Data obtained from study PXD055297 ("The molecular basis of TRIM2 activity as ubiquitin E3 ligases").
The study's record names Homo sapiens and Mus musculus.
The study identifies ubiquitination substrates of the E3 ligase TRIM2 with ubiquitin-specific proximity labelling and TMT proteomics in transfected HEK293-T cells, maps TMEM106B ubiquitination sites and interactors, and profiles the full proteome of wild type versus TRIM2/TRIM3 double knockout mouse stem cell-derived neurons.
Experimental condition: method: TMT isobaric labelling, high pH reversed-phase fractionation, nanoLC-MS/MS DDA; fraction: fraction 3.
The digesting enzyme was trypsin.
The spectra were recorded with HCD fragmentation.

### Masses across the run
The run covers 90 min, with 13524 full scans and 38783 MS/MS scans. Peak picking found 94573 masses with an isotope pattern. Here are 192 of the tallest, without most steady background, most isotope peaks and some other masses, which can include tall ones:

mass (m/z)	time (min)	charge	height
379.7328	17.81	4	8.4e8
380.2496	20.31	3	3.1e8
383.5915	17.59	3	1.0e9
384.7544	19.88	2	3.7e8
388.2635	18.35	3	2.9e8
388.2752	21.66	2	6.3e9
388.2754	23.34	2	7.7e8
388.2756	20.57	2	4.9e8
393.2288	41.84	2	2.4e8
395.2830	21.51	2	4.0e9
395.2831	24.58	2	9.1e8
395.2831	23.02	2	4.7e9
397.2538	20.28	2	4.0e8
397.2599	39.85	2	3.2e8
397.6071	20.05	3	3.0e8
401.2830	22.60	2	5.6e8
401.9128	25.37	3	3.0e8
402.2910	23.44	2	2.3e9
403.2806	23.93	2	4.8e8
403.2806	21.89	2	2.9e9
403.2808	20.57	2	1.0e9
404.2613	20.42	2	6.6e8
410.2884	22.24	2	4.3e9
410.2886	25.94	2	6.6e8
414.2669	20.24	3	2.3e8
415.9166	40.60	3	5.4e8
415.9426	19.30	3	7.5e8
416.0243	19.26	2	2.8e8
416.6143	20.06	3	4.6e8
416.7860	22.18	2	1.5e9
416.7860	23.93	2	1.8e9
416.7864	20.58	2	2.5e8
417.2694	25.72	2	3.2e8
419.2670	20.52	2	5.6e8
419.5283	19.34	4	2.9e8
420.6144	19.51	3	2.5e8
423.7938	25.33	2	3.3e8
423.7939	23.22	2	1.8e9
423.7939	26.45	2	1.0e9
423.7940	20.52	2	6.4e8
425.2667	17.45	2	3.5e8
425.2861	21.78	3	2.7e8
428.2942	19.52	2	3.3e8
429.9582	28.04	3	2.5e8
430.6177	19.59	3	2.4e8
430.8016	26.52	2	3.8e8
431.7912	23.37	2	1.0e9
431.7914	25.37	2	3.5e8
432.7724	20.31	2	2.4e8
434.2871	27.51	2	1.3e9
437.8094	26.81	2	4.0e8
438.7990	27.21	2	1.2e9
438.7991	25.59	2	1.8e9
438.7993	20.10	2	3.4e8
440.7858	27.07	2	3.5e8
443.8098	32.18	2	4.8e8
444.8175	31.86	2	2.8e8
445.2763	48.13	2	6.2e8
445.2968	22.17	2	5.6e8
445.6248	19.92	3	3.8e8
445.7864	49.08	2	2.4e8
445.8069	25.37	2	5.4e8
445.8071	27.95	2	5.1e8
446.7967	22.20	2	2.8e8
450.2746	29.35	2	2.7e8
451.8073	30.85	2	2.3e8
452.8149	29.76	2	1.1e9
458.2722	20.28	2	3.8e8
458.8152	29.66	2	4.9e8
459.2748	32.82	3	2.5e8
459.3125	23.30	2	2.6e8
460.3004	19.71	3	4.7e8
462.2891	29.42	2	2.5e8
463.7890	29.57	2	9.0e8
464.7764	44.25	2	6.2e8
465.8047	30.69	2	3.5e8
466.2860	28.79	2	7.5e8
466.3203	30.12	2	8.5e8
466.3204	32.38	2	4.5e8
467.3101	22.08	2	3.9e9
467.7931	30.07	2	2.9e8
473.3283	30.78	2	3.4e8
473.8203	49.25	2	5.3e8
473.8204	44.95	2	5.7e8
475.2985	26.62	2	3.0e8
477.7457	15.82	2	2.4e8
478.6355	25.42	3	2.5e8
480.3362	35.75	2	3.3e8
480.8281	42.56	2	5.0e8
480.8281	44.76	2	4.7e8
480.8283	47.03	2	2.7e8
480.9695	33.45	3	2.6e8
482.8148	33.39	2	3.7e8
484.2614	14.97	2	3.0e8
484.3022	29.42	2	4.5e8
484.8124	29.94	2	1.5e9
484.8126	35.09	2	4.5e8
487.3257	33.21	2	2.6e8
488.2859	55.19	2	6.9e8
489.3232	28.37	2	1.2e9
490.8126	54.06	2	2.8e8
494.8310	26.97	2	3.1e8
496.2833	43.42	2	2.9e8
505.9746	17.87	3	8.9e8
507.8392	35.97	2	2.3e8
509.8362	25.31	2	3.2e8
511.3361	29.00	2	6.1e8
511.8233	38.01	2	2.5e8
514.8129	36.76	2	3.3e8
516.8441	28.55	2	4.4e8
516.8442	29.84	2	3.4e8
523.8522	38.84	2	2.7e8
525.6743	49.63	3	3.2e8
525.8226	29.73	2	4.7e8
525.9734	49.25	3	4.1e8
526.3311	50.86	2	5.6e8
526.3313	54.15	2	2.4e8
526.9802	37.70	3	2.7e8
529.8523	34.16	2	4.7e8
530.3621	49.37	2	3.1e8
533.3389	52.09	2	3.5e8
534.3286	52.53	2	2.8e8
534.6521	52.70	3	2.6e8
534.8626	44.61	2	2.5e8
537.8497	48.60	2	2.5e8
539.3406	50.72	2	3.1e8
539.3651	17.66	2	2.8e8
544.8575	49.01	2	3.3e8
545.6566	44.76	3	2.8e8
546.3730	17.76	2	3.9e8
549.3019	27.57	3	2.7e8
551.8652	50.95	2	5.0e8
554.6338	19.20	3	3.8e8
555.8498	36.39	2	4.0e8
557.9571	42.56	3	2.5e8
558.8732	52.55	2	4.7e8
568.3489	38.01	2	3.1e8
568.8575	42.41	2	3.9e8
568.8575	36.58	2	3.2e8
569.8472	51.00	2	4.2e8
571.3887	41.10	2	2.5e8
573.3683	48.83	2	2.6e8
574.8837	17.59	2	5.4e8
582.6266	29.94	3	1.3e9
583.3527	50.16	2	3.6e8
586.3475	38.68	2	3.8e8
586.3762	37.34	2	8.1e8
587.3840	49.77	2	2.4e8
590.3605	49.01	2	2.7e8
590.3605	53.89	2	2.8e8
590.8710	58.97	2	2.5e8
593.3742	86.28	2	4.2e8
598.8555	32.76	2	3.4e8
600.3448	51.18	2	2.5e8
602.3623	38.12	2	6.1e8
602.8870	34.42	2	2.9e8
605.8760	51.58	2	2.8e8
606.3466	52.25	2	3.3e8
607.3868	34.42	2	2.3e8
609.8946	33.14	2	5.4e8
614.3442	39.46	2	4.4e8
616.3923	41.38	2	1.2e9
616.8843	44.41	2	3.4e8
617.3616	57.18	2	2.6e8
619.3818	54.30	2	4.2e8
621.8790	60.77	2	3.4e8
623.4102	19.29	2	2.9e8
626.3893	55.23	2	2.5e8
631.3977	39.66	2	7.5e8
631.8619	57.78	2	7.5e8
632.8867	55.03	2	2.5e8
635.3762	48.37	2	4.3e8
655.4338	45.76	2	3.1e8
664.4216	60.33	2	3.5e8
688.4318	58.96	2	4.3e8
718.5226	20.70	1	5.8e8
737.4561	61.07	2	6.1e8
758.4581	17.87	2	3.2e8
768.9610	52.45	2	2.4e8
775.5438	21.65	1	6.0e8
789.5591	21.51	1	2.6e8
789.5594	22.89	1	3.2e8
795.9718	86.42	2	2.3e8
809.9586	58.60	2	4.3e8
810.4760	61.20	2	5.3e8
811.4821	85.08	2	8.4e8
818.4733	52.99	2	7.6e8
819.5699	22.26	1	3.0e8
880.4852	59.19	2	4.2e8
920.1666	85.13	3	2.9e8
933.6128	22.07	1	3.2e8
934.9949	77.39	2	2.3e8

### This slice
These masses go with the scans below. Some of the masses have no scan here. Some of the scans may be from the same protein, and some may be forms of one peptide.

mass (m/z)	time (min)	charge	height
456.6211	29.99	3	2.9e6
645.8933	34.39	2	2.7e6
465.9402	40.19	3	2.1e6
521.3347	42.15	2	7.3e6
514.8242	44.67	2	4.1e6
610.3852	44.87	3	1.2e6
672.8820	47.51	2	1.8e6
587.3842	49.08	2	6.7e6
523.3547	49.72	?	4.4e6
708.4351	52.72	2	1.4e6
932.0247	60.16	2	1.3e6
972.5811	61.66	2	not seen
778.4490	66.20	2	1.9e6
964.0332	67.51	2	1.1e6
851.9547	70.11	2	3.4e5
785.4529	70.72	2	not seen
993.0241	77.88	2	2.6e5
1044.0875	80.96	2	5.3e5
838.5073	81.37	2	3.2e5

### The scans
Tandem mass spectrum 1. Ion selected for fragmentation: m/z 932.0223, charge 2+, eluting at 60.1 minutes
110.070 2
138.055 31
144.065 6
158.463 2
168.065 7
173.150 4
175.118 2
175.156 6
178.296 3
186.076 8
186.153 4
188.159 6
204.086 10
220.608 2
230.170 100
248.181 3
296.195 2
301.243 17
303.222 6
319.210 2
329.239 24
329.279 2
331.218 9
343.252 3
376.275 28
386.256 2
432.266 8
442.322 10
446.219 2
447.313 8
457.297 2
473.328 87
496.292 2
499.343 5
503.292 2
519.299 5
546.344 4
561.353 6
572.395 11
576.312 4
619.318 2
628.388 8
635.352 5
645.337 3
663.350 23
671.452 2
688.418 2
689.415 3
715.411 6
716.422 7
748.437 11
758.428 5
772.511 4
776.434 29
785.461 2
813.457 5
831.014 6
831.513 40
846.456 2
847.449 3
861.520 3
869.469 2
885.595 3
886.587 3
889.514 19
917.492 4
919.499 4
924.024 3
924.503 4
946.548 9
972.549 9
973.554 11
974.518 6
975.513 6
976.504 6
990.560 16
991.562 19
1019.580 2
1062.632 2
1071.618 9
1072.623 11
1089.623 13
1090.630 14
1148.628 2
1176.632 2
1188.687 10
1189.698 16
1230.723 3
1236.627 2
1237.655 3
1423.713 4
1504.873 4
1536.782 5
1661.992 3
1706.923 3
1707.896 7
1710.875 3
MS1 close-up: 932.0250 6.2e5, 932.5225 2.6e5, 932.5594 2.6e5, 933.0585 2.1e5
Fragment ions: 376.275 = y1 +K[TMT6plex]; 447.313 = y2 +A; 561.353 = y3 +N; 689.415 = y4 +Q; 776.434 = y5 +S; 946.548 = y7 +GI; 1148.628 = y9 +MA; 329.239 = b1 +[TMT6plex]-V; 442.322 = b2 +L; 499.343 = b3 +G; 628.388 = b4 +E; 715.411 = b5 +S; 846.456 = b6 +M; 917.492 = b7 +A; 974.518 = b8 +G; 758.428 = y5-H2O; 301.243 = a1; 230.170 = whole tag
Putative peptide: [TMT6plex]-VLGESMAGISQNAK[TMT6plex] - firm

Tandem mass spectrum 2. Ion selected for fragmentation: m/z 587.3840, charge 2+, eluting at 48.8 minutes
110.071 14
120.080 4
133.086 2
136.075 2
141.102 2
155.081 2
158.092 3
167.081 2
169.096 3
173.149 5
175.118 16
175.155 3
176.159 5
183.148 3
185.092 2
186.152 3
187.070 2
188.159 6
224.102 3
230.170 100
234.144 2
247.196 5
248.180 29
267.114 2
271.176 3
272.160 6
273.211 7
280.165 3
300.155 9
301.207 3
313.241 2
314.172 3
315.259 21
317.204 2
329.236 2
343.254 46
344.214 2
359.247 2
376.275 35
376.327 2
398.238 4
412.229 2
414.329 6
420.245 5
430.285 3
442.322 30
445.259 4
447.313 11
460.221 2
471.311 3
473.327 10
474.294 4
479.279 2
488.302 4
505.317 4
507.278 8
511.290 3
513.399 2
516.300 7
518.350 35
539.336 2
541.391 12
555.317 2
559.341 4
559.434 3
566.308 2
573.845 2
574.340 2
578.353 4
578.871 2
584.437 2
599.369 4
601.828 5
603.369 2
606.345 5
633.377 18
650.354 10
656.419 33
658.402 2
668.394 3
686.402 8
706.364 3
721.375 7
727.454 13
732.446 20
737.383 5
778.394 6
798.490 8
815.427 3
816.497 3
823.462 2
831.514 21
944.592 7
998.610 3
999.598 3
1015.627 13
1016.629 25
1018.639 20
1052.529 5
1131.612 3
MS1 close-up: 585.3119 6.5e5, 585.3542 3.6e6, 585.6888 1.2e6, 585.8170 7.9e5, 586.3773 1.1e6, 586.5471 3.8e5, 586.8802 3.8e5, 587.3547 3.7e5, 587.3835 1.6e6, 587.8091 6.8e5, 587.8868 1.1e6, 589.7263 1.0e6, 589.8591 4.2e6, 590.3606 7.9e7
Fragment ions: 376.275 = y1 +K[TMT6plex]; 447.313 = y2 +A; 518.350 = y3 +A; 633.377 = y4 +D; 732.446 = y5 +V; 831.514 = y6 +V; 343.254 = b1 +[TMT6plex]-L; 442.322 = b2 +V; 541.391 = b3 +V; 656.419 = b4 +D; 727.454 = b5 +A; 798.490 = b6 +A; 359.247 = y1-NH3; 430.285 = y2-NH3; 315.259 = a1; 414.329 = a2; 513.399 = a3; 578.871 = parent-NH3²⁺; 314.172 = VVD internal; 230.170 = whole tag
Putative peptide: [TMT6plex]-LVVDAAK[TMT6plex] - firm

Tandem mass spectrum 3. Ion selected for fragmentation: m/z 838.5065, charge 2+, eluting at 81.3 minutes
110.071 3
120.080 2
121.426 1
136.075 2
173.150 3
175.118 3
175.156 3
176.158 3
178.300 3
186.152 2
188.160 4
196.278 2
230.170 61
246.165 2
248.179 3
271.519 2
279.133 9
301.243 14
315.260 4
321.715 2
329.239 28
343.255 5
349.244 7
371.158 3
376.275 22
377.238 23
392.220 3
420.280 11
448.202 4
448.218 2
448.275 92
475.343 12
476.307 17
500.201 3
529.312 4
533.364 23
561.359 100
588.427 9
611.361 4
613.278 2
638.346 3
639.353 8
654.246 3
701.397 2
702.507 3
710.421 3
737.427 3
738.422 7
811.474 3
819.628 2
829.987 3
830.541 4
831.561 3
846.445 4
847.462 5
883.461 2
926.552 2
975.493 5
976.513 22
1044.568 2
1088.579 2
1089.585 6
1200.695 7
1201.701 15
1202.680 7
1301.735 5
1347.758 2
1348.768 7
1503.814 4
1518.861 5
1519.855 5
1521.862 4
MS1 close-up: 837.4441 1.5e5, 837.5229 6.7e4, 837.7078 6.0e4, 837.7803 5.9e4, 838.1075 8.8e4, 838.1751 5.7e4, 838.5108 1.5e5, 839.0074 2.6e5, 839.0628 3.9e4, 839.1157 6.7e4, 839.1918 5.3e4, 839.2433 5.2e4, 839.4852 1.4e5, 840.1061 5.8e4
Fragment ions: 376.275 = y1 +K[TMT6plex]; 475.343 = y2 +V; 588.427 = y3 +I; 830.541 = y5 +EI; 1200.695 = y9; 1347.758 = y10 +F; 329.239 = b1 +[TMT6plex]-V; 476.307 = b2 +F; 846.445 = b6; 975.493 = b7 +E; 1088.579 = b8 +I; 301.243 = a1; 829.987 = parent-NH3²⁺; 371.158 = PSAD internal; 500.201 = PSADE internal; 613.278 = PSADEI internal; 120.080 = imm(F); 230.170 = whole tag
Putative peptide: [TMT6plex]-VFPSADEIIVK[TMT6plex] - firm

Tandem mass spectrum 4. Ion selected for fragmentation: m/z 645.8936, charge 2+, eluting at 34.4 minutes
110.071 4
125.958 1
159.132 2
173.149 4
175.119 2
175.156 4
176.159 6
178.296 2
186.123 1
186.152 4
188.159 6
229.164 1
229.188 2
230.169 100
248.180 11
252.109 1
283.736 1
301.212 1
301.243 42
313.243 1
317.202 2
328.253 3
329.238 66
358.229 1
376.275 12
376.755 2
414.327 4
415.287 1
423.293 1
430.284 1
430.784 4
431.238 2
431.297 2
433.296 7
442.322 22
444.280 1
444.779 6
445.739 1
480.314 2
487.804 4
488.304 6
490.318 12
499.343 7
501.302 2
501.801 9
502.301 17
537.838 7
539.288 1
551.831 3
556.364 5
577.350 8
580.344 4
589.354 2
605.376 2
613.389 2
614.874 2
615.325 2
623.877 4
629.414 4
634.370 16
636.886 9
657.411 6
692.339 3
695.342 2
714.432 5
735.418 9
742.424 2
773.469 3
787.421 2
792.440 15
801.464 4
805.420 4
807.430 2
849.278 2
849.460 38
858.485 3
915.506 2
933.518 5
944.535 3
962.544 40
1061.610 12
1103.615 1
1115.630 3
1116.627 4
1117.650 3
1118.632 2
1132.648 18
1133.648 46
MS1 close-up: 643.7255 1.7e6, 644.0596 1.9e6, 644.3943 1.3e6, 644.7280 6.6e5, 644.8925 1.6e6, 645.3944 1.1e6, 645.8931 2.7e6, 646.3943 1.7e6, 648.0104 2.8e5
Fragment ions: 376.275 = y1 +K[TMT6plex]; 433.296 = y2 +G; 490.318 = y3 +G; 577.350 = y4 +S; 634.370 = y5 +G; 735.418 = y6 +T; 792.440 = y7 +G; 849.460 = y8 +G; 962.544 = y9 +L; 329.238 = b1 +[TMT6plex]-V; 442.322 = b2 +L; 499.343 = b3 +G; 556.364 = b4 +G; 657.411 = b5 +T; 714.432 = b6 +G; 801.464 = b7 +S; 858.485 = b8 +G; 915.506 = b9 +G; 415.287 = y2-H2O; 944.535 = y9-H2O; 301.243 = a1; 414.327 = a2; 629.414 = a5; 773.469 = a7; 636.886 = parent-H2O²⁺; 230.169 = whole tag
Putative peptide: [TMT6plex]-VLGGTGSGGK[TMT6plex] - firm

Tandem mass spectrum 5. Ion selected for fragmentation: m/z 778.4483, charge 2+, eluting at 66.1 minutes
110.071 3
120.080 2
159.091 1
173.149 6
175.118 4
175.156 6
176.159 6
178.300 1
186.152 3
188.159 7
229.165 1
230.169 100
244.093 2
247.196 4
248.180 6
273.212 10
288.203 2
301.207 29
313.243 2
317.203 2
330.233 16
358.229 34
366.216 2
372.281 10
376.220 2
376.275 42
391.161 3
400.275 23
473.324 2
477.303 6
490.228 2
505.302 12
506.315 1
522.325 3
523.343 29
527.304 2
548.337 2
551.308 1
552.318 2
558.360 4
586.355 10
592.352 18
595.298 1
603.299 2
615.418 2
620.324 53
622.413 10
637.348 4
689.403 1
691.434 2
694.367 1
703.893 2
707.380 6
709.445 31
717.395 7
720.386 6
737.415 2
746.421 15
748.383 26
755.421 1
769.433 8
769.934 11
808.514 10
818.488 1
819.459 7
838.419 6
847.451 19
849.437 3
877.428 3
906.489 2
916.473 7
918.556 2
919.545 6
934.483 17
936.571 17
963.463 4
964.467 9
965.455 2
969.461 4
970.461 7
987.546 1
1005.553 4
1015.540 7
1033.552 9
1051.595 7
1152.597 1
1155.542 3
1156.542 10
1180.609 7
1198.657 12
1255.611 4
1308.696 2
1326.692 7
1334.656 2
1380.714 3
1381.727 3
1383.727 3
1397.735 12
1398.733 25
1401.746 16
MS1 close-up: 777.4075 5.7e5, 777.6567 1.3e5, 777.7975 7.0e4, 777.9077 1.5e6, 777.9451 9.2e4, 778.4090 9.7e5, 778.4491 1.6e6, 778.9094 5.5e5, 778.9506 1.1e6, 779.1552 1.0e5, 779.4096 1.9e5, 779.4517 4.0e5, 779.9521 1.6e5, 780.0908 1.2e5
Fragment ions: 376.275 = y1 +K[TMT6plex]; 523.343 = y2 +F; 622.413 = y3 +V; 709.445 = y4 +S; 808.514 = y5 +V; 936.571 = y6 +Q; 1051.595 = y7 +D; 1198.657 = y8 +F; 358.229 = b1 +[TMT6plex]-Q; 505.302 = b2 +F; 620.324 = b3 +D; 748.383 = b4 +Q; 847.451 = b5 +V; 934.483 = b6 +S; 1033.552 = b7 +V; 506.315 = y2-NH3; 691.434 = y4-H2O; 918.556 = y6-H2O; 919.545 = y6-NH3; 603.299 = b3-NH3; 916.473 = b6-H2O; 1015.540 = b7-H2O; 330.233 = a1; 477.303 = a2; 720.386 = a4; 819.459 = a5; 906.489 = a6; 1005.553 = a7; 769.934 = parent-NH3²⁺; 244.093 = DQ internal; 391.161 = FDQ internal; 490.228 = FDQV internal; 120.080 = imm(F); 230.169 = whole tag
Putative peptide: [TMT6plex]-QFDQVSVFK[TMT6plex] - firm
Further peaks fit a co-eluting peptide: [TMT6plex]-AVWMMDSEK[TMT6plex] (2+), giving 400.275 = b2; 586.355 = b3; 592.352 = y3; 707.380 = y4; 717.395 = b4; 838.419 = y5; 963.463 = b6; 969.461 = y6; 1155.542 = y7

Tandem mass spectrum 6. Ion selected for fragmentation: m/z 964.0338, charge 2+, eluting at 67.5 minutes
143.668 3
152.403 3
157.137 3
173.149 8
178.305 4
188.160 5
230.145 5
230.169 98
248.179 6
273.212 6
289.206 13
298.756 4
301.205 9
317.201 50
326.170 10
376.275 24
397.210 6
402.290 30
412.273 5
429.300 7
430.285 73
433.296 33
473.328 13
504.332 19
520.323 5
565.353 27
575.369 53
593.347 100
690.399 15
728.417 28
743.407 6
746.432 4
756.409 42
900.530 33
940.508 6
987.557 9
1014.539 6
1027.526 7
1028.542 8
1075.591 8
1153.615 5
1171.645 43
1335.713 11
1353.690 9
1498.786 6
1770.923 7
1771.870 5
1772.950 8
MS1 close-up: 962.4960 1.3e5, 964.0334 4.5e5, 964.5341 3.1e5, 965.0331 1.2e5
Fragment ions: 376.275 = y1 +K[TMT6plex]; 433.296 = y2 +G; 504.332 = y3 +A; 575.369 = y4 +A; 690.399 = y5 +D; 900.530 = y7 +PL; 987.557 = y8 +S; 1171.645 = y10 +PS; 317.201 = b1 +[TMT6plex]-S; 430.285 = b2 +L; 593.347 = b3 +Y; 756.409 = b4 +Y; 1027.526 = b7 +PSS; 412.273 = b2-H2O; 289.206 = a1; 402.290 = a2; 565.353 = a3; 728.417 = a4; 326.170 = PLD internal; 230.169 = whole tag
Putative peptide: [TMT6plex]-SLYYPSSPLDAAGK[TMT6plex] - firm

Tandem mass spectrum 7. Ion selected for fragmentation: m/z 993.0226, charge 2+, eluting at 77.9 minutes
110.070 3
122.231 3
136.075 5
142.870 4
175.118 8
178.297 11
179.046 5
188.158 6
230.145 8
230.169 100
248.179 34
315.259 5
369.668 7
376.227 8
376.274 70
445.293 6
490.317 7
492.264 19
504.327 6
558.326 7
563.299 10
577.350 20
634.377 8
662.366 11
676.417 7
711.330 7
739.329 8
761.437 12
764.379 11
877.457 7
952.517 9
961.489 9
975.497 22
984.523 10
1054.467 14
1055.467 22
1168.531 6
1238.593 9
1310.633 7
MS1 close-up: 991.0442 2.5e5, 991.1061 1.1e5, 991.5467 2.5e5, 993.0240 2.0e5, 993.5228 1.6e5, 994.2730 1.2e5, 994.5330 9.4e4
Fragment ions: 376.274 = y1 +K[TMT6plex]; 490.317 = y2 +N; 577.350 = y3 +S; 676.417 = y4 +V; 492.264 = b2 +[TMT6plex]-FD; 739.329 = b4 +SC[Carbamidomethyl]; 1054.467 = b7 +LSD; 1238.593 = b9 +LA; 711.330 = a4; 230.169 = whole tag
Putative peptide: [TMT6plex]-FDSC[Carbamidomethyl]LSDLAAVSNK[TMT6plex] - firm

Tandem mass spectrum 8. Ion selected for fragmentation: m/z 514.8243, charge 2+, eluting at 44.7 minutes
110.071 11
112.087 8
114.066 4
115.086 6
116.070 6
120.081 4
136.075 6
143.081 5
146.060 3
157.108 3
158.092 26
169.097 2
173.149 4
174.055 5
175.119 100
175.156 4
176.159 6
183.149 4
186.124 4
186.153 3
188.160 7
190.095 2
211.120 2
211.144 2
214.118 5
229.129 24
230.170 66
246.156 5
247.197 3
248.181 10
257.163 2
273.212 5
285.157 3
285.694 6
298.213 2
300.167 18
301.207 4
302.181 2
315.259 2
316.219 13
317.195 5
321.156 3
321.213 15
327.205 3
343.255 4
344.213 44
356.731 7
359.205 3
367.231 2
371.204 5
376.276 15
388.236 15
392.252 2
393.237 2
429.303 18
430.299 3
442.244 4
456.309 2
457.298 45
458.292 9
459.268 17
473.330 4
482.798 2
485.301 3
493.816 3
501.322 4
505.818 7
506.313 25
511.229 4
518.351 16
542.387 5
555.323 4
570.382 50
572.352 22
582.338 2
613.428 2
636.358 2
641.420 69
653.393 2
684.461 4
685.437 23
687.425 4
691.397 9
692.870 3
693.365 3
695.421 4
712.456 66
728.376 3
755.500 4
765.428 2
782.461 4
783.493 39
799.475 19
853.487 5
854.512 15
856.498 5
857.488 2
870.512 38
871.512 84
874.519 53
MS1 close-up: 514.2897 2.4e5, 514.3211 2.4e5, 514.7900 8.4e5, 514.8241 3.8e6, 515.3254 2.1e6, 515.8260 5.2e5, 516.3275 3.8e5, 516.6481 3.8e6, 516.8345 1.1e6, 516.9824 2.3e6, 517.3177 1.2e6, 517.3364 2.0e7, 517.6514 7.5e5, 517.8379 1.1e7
Fragment ions: 175.119 = y1 +R; 246.156 = y2 +A; 317.195 = y3 +A; 459.268 = y5 +AA; 572.352 = y6 +L; 685.437 = y7 +L; 344.213 = b1 +[TMT6plex]-N; 457.298 = b2 +L; 570.382 = b3 +L; 641.420 = b4 +A; 712.456 = b5 +A; 783.493 = b6 +A; 157.108 = y1-H2O; 158.092 = y1-NH3; 229.129 = y2-NH3; 300.167 = y3-NH3; 371.204 = y4-NH3; 442.244 = y5-NH3; 555.323 = y6-NH3; 316.219 = a1; 429.303 = a2; 542.387 = a3; 613.428 = a4; 684.461 = a5; 755.500 = a6; 505.818 = parent-H2O²⁺; 506.313 = parent-NH3²⁺; 115.086 = AA-CO internal; 143.081 = AA internal; 214.118 = AAA internal; 285.157 = AAAA internal; 298.213 = LLA internal; 327.205 = LAAA internal; 112.087 = imm(R-NH3); 230.170 = whole tag
Putative peptide: [TMT6plex]-NLLAAAAR - firm

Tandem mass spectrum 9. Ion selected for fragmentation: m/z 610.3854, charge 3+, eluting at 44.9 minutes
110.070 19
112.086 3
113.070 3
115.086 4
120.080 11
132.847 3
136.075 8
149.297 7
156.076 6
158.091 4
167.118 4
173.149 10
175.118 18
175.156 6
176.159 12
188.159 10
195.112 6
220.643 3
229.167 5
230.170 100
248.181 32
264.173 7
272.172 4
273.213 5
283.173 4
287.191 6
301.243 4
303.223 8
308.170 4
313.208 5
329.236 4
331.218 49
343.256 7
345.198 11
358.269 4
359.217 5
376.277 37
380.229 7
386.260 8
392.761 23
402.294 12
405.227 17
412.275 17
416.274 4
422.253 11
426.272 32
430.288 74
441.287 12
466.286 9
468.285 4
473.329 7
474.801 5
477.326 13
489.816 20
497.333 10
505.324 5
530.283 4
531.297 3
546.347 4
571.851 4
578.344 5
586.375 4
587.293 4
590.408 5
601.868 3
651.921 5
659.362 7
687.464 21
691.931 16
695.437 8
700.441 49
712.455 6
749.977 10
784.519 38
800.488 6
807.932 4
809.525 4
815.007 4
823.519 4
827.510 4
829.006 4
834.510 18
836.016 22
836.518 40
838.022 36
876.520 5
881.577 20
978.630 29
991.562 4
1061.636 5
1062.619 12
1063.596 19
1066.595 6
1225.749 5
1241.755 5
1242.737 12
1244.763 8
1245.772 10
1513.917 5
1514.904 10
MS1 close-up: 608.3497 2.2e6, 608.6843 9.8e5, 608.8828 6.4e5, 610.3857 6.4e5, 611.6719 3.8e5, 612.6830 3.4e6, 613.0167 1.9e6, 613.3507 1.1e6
Fragment ions: 376.277 = y1 +K[TMT6plex]; 477.326 = y2 +T; 590.408 = y3 +L; 687.464 = y4 +P; 784.519 = y5 +P; 392.761 = y5²⁺; 881.577 = y6 +P; 441.287 = y6²⁺; 978.630 = y7 +P; 489.816 = y7²⁺; 651.921 = y10²⁺ +PAR; 700.441 = y11²⁺ +P; 749.977 = y12²⁺ +V; 331.218 = b1 +[TMT6plex]-T; 430.288 = b2 +V; 695.437 = b5 +PPA; 426.272 = b6²⁺ +R; 474.801 = b7²⁺ +P; 571.851 = b9²⁺ +PP; 358.269 = y1-H2O; 287.191 = y3-NH3²⁺; 691.931 = y11-NH3²⁺; 412.275 = b2-H2O; 834.510 = b6-NH3; 466.286 = b7-NH3²⁺; 303.223 = a1; 402.294 = a2; 167.118 = PP-CO internal; 195.112 = PP internal; 422.253 = PPAR internal; 112.086 = imm(R-NH3); 230.170 = whole tag
Putative peptide: [TMT6plex]-TVPPARPPPPLTK[TMT6plex] - firm

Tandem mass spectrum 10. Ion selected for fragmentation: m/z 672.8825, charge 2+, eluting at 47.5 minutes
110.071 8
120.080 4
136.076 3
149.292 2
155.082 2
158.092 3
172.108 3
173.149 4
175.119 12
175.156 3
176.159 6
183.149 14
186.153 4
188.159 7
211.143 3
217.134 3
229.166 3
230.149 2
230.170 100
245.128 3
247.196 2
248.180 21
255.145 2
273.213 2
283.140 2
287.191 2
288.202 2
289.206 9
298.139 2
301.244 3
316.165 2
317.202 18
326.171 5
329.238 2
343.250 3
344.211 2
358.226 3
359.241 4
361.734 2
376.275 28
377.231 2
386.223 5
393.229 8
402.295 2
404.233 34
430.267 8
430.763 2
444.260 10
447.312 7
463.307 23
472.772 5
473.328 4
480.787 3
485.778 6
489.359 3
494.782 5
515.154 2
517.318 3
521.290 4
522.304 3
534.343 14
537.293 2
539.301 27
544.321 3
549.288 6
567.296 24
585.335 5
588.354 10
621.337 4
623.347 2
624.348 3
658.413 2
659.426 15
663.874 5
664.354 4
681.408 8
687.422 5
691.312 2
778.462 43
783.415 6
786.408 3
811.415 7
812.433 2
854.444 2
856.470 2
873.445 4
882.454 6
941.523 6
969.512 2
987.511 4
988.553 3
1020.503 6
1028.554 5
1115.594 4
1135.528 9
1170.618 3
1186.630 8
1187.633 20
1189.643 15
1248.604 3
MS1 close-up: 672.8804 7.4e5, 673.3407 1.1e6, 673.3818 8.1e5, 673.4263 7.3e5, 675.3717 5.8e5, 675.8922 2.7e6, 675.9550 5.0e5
Fragment ions: 376.275 = y1 +K[TMT6plex]; 463.307 = y2 +S; 534.343 = y3 +A; 681.408 = y4 +F; 778.462 = y5 +P; 941.523 = y6 +Y; 1028.554 = y7 +S; 317.202 = b1 +[TMT6plex]-S; 404.233 = b2 +S; 567.296 = b3 +Y; 664.354 = b4 +P; 811.415 = b5 +F; 882.454 = b6 +A; 517.318 = y3-NH3; 386.223 = b2-H2O; 549.288 = b3-H2O; 289.206 = a1; 539.301 = a3; 663.874 = parent-H2O²⁺; 316.165 = PFA internal; 120.080 = imm(F); 136.076 = imm(Y); 230.170 = whole tag
Putative peptide: [TMT6plex]-SSYPFASK[TMT6plex] - firm

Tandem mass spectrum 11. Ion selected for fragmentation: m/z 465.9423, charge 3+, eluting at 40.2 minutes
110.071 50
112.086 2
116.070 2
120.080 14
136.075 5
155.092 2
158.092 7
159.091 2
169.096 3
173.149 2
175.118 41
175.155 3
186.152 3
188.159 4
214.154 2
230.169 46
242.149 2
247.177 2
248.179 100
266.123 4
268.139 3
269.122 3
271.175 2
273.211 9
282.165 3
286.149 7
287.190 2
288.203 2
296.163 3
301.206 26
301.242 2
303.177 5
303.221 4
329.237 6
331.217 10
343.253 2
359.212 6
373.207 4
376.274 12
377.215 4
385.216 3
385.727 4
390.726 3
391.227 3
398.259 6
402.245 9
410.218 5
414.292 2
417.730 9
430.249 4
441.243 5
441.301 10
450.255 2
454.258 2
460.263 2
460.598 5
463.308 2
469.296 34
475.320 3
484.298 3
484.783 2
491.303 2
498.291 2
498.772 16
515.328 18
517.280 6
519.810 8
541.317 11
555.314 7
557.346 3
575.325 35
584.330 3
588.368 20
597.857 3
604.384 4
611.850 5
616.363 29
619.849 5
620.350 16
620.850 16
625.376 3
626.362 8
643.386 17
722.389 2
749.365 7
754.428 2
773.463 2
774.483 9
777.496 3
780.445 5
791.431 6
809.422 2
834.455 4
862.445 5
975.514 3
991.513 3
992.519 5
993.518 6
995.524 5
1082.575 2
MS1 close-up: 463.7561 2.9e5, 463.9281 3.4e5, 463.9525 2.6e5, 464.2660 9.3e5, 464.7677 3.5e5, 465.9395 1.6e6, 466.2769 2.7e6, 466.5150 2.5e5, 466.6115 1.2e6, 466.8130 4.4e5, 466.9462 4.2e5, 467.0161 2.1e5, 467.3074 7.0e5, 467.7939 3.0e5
Fragment ions: 175.118 = y1 +R; 303.177 = y2 +Q; 402.245 = y3 +V; 515.328 = y4 +L; 643.386 = y5 +Q; 780.445 = y6 +H; 390.726 = y6²⁺; 301.206 = b1 +[TMT6plex]-A; 398.259 = b2 +P; 469.296 = b3 +A; 616.363 = b4 +F; 377.215 = b5²⁺ +H; 441.243 = b6²⁺ +Q; 158.092 = y1-NH3; 286.149 = y2-NH3; 385.216 = y3-NH3; 626.362 = y5-NH3; 273.211 = a1; 441.301 = a3; 588.368 = a4; 460.263 = parent-NH3³⁺; 110.071 = imm(H); 112.086 = imm(R-NH3); 120.080 = imm(F); 230.169 = whole tag
Putative peptide: [TMT6plex]-APAFHQLVQR - firm

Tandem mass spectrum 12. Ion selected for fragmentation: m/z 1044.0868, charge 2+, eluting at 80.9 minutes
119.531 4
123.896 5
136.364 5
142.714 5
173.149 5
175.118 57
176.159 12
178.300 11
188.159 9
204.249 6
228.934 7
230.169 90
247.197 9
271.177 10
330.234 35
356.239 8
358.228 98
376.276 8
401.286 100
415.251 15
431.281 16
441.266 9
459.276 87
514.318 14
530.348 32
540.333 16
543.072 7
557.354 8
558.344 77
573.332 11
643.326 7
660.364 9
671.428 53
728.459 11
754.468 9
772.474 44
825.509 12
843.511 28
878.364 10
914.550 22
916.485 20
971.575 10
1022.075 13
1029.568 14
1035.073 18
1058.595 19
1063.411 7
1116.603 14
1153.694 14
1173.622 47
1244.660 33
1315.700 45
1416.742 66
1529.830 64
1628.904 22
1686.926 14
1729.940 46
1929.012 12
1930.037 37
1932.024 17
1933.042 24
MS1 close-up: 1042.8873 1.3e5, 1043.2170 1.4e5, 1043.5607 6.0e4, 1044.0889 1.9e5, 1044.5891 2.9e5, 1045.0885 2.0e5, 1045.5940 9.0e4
Fragment ions: 175.118 = y1 +R; 401.286 = y3 +LL; 573.332 = y5 +GD; 660.364 = y6 +S; 916.485 = y9 +GQA; 1029.568 = y10 +I; 1116.603 = y11 +S; 1173.622 = y12 +G; 1244.660 = y13 +A; 1315.700 = y14 +A; 1416.742 = y15 +T; 1529.830 = y16 +L; 1628.904 = y17 +V; 1729.940 = y18 +T; 358.228 = b1 +[TMT6plex]-Q; 459.276 = b2 +T; 558.344 = b3 +V; 671.428 = b4 +L; 772.474 = b5 +T; 843.511 = b6 +A; 914.550 = b7 +A; 971.575 = b8 +G; 1058.595 = b9 +S; 271.177 = y2-NH3; 441.266 = b2-H2O; 540.333 = b3-H2O; 754.468 = b5-H2O; 825.509 = b6-H2O; 330.234 = a1; 431.281 = a2; 530.348 = a3; 1035.073 = parent-H2O²⁺; 415.251 = TVLT internal; 230.169 = whole tag
Putative peptide: [TMT6plex]-QTVLTAAGSIGQASGDLLR - firm

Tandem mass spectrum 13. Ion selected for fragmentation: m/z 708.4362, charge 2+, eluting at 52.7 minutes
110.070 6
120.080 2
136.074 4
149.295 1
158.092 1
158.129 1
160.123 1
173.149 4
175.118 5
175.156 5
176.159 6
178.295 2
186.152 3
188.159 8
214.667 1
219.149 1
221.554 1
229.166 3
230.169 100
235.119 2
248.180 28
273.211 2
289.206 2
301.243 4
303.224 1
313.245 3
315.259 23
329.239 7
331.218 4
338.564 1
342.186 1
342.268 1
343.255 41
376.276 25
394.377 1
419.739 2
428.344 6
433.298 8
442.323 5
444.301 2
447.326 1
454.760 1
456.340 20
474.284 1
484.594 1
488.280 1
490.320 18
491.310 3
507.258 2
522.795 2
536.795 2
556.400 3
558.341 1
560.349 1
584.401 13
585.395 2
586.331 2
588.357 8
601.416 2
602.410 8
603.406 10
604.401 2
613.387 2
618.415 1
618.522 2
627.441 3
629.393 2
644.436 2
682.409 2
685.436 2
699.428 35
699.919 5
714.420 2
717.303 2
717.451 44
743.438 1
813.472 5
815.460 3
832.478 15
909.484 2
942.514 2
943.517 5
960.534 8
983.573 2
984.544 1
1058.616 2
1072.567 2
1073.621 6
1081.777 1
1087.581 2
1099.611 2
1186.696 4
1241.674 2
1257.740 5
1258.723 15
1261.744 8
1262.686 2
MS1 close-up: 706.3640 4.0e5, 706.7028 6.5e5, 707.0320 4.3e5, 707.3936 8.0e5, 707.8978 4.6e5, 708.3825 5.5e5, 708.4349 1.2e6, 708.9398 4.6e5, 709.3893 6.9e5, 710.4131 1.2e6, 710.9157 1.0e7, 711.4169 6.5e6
Fragment ions: 376.276 = y1 +K[TMT6plex]; 433.298 = y2 +G; 490.320 = y3 +G; 603.406 = y4 +L; 717.451 = y5 +N; 832.478 = y6 +N[Deamidated]; 960.534 = y7 +Q; 1073.621 = y8 +I; 343.255 = b1 +[TMT6plex]-L; 456.340 = b2 +I; 584.401 = b3 +Q; 699.428 = b4 +N[Deamidated]; 813.472 = b5 +N; 983.573 = b7 +LG; 585.395 = y4-H2O; 815.460 = y6-NH3; 943.517 = y7-NH3; 682.409 = b4-NH3; 315.259 = a1; 428.344 = a2; 556.400 = a3; 699.919 = parent-NH3²⁺; 230.169 = whole tag
Putative peptide: [TMT6plex]-LIQN[Deamidated]NLGGK[TMT6plex] - firm

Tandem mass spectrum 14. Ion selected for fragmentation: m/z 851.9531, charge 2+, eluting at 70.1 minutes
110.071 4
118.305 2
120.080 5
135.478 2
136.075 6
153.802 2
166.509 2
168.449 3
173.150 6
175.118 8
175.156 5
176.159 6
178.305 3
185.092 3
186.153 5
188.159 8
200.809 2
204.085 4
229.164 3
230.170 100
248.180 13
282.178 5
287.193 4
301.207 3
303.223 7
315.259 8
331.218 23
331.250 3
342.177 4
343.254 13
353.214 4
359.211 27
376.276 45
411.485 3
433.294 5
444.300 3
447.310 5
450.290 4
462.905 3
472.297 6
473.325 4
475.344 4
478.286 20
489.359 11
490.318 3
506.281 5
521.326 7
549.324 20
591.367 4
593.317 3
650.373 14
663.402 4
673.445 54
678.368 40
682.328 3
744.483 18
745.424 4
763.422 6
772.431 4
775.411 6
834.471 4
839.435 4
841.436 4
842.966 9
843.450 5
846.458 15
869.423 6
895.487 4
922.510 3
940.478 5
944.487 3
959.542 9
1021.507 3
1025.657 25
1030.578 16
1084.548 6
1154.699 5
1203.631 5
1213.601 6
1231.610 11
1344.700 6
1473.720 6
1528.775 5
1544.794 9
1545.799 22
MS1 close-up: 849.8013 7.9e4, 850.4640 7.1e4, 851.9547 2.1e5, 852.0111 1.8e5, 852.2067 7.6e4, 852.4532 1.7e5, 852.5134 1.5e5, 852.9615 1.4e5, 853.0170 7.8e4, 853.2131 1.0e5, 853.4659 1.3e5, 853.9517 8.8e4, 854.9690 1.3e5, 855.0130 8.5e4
Fragment ions: 175.118 = y1 +R; 839.435 = y7; 940.478 = y8 +T; 359.211 = b1 +[TMT6plex]-E; 472.297 = b2 +I; 763.422 = b4 +YQ; 1084.548 = b7 +TYG; 1231.610 = b8 +F; 1344.700 = b9 +L; 1528.775 = b11 +PS; 342.177 = y3-NH3; 846.458 = b5-H2O; 1213.601 = b8-H2O; 331.218 = a1; 444.300 = a2; 843.450 = parent-NH3²⁺; 120.080 = imm(F); 136.075 = imm(Y); 230.170 = whole tag
Putative peptide: [TMT6plex]-EIYQTYGFLPSR - firm

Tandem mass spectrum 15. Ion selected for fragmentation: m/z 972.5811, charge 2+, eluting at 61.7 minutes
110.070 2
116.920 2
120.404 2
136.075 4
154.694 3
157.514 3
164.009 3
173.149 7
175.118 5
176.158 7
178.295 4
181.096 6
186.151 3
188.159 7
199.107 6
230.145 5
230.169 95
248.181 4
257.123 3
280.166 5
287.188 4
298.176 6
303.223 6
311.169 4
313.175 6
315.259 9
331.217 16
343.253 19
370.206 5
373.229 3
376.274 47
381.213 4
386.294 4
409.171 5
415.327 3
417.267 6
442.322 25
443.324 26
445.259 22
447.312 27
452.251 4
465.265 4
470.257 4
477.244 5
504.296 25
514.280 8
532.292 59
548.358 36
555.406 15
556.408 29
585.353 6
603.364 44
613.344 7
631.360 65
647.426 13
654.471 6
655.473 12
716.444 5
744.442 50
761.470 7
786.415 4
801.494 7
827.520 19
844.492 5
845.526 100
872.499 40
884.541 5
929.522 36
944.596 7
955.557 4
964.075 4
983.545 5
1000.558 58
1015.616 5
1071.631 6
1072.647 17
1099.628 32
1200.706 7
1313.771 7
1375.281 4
Fragment ions: 376.274 = y1 +K[TMT6plex]; 447.312 = y2 +A; 548.358 = y3 +T; 647.426 = y4 +V; 845.526 = y6 +PT; 944.596 = y7 +V; 1072.647 = y9 +GA; 1200.706 = y10 +Q; 331.217 = b1 +[TMT6plex]-T; 445.259 = b2 +N; 532.292 = b3 +S; 631.360 = b4 +V; 744.442 = b5 +L; 872.499 = b6 +Q; 929.522 = b7 +G; 1000.558 = b8 +A; 1099.628 = b9 +V; 827.520 = y6-H2O; 514.280 = b3-H2O; 613.344 = b4-H2O; 303.223 = a1; 417.267 = a2; 504.296 = a3; 603.364 = a4; 716.444 = a5; 1071.631 = a9; 181.096 = PT-H2O internal; 199.107 = PT internal; 257.123 = QGA internal; 280.166 = VPT-H2O internal; 298.176 = VPT internal; 370.206 = LQGA internal; 470.257 = PTVTA internal; 230.169 = whole tag
Putative peptide: [TMT6plex]-TNSVLQGAVPTVTAK[TMT6plex] - firm

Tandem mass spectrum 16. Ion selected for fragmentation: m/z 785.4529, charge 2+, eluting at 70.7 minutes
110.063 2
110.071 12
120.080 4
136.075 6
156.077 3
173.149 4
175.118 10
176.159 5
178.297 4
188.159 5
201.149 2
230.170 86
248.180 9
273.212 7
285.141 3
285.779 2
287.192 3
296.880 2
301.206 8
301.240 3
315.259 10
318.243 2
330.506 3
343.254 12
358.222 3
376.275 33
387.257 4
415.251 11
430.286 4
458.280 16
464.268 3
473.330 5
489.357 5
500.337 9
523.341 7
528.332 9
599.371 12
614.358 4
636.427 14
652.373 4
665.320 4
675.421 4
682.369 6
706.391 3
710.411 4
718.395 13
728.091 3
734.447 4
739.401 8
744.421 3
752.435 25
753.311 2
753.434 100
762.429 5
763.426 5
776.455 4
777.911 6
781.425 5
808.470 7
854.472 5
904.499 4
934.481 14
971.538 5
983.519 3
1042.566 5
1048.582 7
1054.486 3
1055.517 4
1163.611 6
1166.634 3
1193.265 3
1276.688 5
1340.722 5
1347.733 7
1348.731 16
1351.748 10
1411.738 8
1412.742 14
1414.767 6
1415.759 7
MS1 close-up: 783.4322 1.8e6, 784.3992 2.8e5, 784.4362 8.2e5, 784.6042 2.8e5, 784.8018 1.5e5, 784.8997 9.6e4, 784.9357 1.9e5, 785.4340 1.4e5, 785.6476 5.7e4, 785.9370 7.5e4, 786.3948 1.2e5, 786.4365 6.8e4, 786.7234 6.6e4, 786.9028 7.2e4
Fragment ions: 376.275 = y1 +K[TMT6plex]; 489.357 = y2 +I; 636.427 = y3 +F; 808.470 = y5 +GD; 971.538 = y6 +Y; 1042.566 = y7 +A; 301.206 = b1 +[TMT6plex]-A; 415.251 = b2 +N; 528.332 = b3 +L; 599.371 = b4 +A; 762.429 = b5 +Y; 934.481 = b7 +GD; 744.421 = b5-H2O; 273.212 = a1; 387.257 = a2; 500.337 = a3; 776.455 = parent-H2O²⁺; 120.080 = imm(F); 136.075 = imm(Y); 230.170 = whole tag
Putative peptide: [TMT6plex]-ANLAYGDFIK[TMT6plex] - firm

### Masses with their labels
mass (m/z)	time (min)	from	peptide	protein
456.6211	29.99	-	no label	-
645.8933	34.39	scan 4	[TMT6plex]-VLGGTGSGGK[TMT6plex]	Zswim8
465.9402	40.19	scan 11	[TMT6plex]-APAFHQLVQR	Zswim8
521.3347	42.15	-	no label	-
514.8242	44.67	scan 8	[TMT6plex]-NLLAAAAR	Tln2
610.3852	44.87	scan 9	[TMT6plex]-TVPPARPPPPLTK[TMT6plex]	Zmym4
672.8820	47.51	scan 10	[TMT6plex]-SSYPFASK[TMT6plex]	Zmym4
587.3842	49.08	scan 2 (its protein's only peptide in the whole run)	[TMT6plex]-LVVDAAK[TMT6plex]	Acap2 (rests on one peptide)
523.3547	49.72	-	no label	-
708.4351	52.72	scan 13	[TMT6plex]-LIQN[Deamidated]NLGGK[TMT6plex]	Zmym4
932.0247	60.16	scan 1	[TMT6plex]-VLGESMAGISQNAK[TMT6plex]	Tln2
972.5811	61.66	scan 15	[TMT6plex]-TNSVLQGAVPTVTAK[TMT6plex]	Zmym4
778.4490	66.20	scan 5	[TMT6plex]-QFDQVSVFK[TMT6plex]	Zmym4
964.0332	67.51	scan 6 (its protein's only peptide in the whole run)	[TMT6plex]-SLYYPSSPLDAAGK[TMT6plex]	Pdzrn3 (rests on one peptide)
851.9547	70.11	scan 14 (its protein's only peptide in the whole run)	[TMT6plex]-EIYQTYGFLPSR	Hspa13 (rests on one peptide)
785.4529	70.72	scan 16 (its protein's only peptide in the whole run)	[TMT6plex]-ANLAYGDFIK[TMT6plex]	Pitpnm2 (rests on one peptide)
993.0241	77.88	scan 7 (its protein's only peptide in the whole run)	[TMT6plex]-FDSC[Carbamidomethyl]LSDLAAVSNK[TMT6plex]	Cog4 (rests on one peptide)
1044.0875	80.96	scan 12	[TMT6plex]-QTVLTAAGSIGQASGDLLR	Tln2
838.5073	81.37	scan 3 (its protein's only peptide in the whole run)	[TMT6plex]-VFPSADEIIVK[TMT6plex]	Kdm7a (rests on one peptide)

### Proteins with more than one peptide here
- Scans 1, 8 and 12: 3 peptides of Talin-2 (Tln2, Q71LX4). These scans cover residues 639-657, 1336-1343 and 1405-1418 of its 2375 residues.
- Scans 4 and 11: 2 peptides of Zinc finger SWIM domain-containing protein 8 (Zswim8, Q3UHH1). These scans cover residues 584-593 and 1749-1758 of its 1832 residues.
- Scans 5, 9, 10, 13 and 15: 5 peptides of Zinc finger MYM-type protein 4 (Zmym4, A2A791). These scans cover residues 140-148, 225-232, 374-386, 785-793 and 905-919 of its 1549 residues.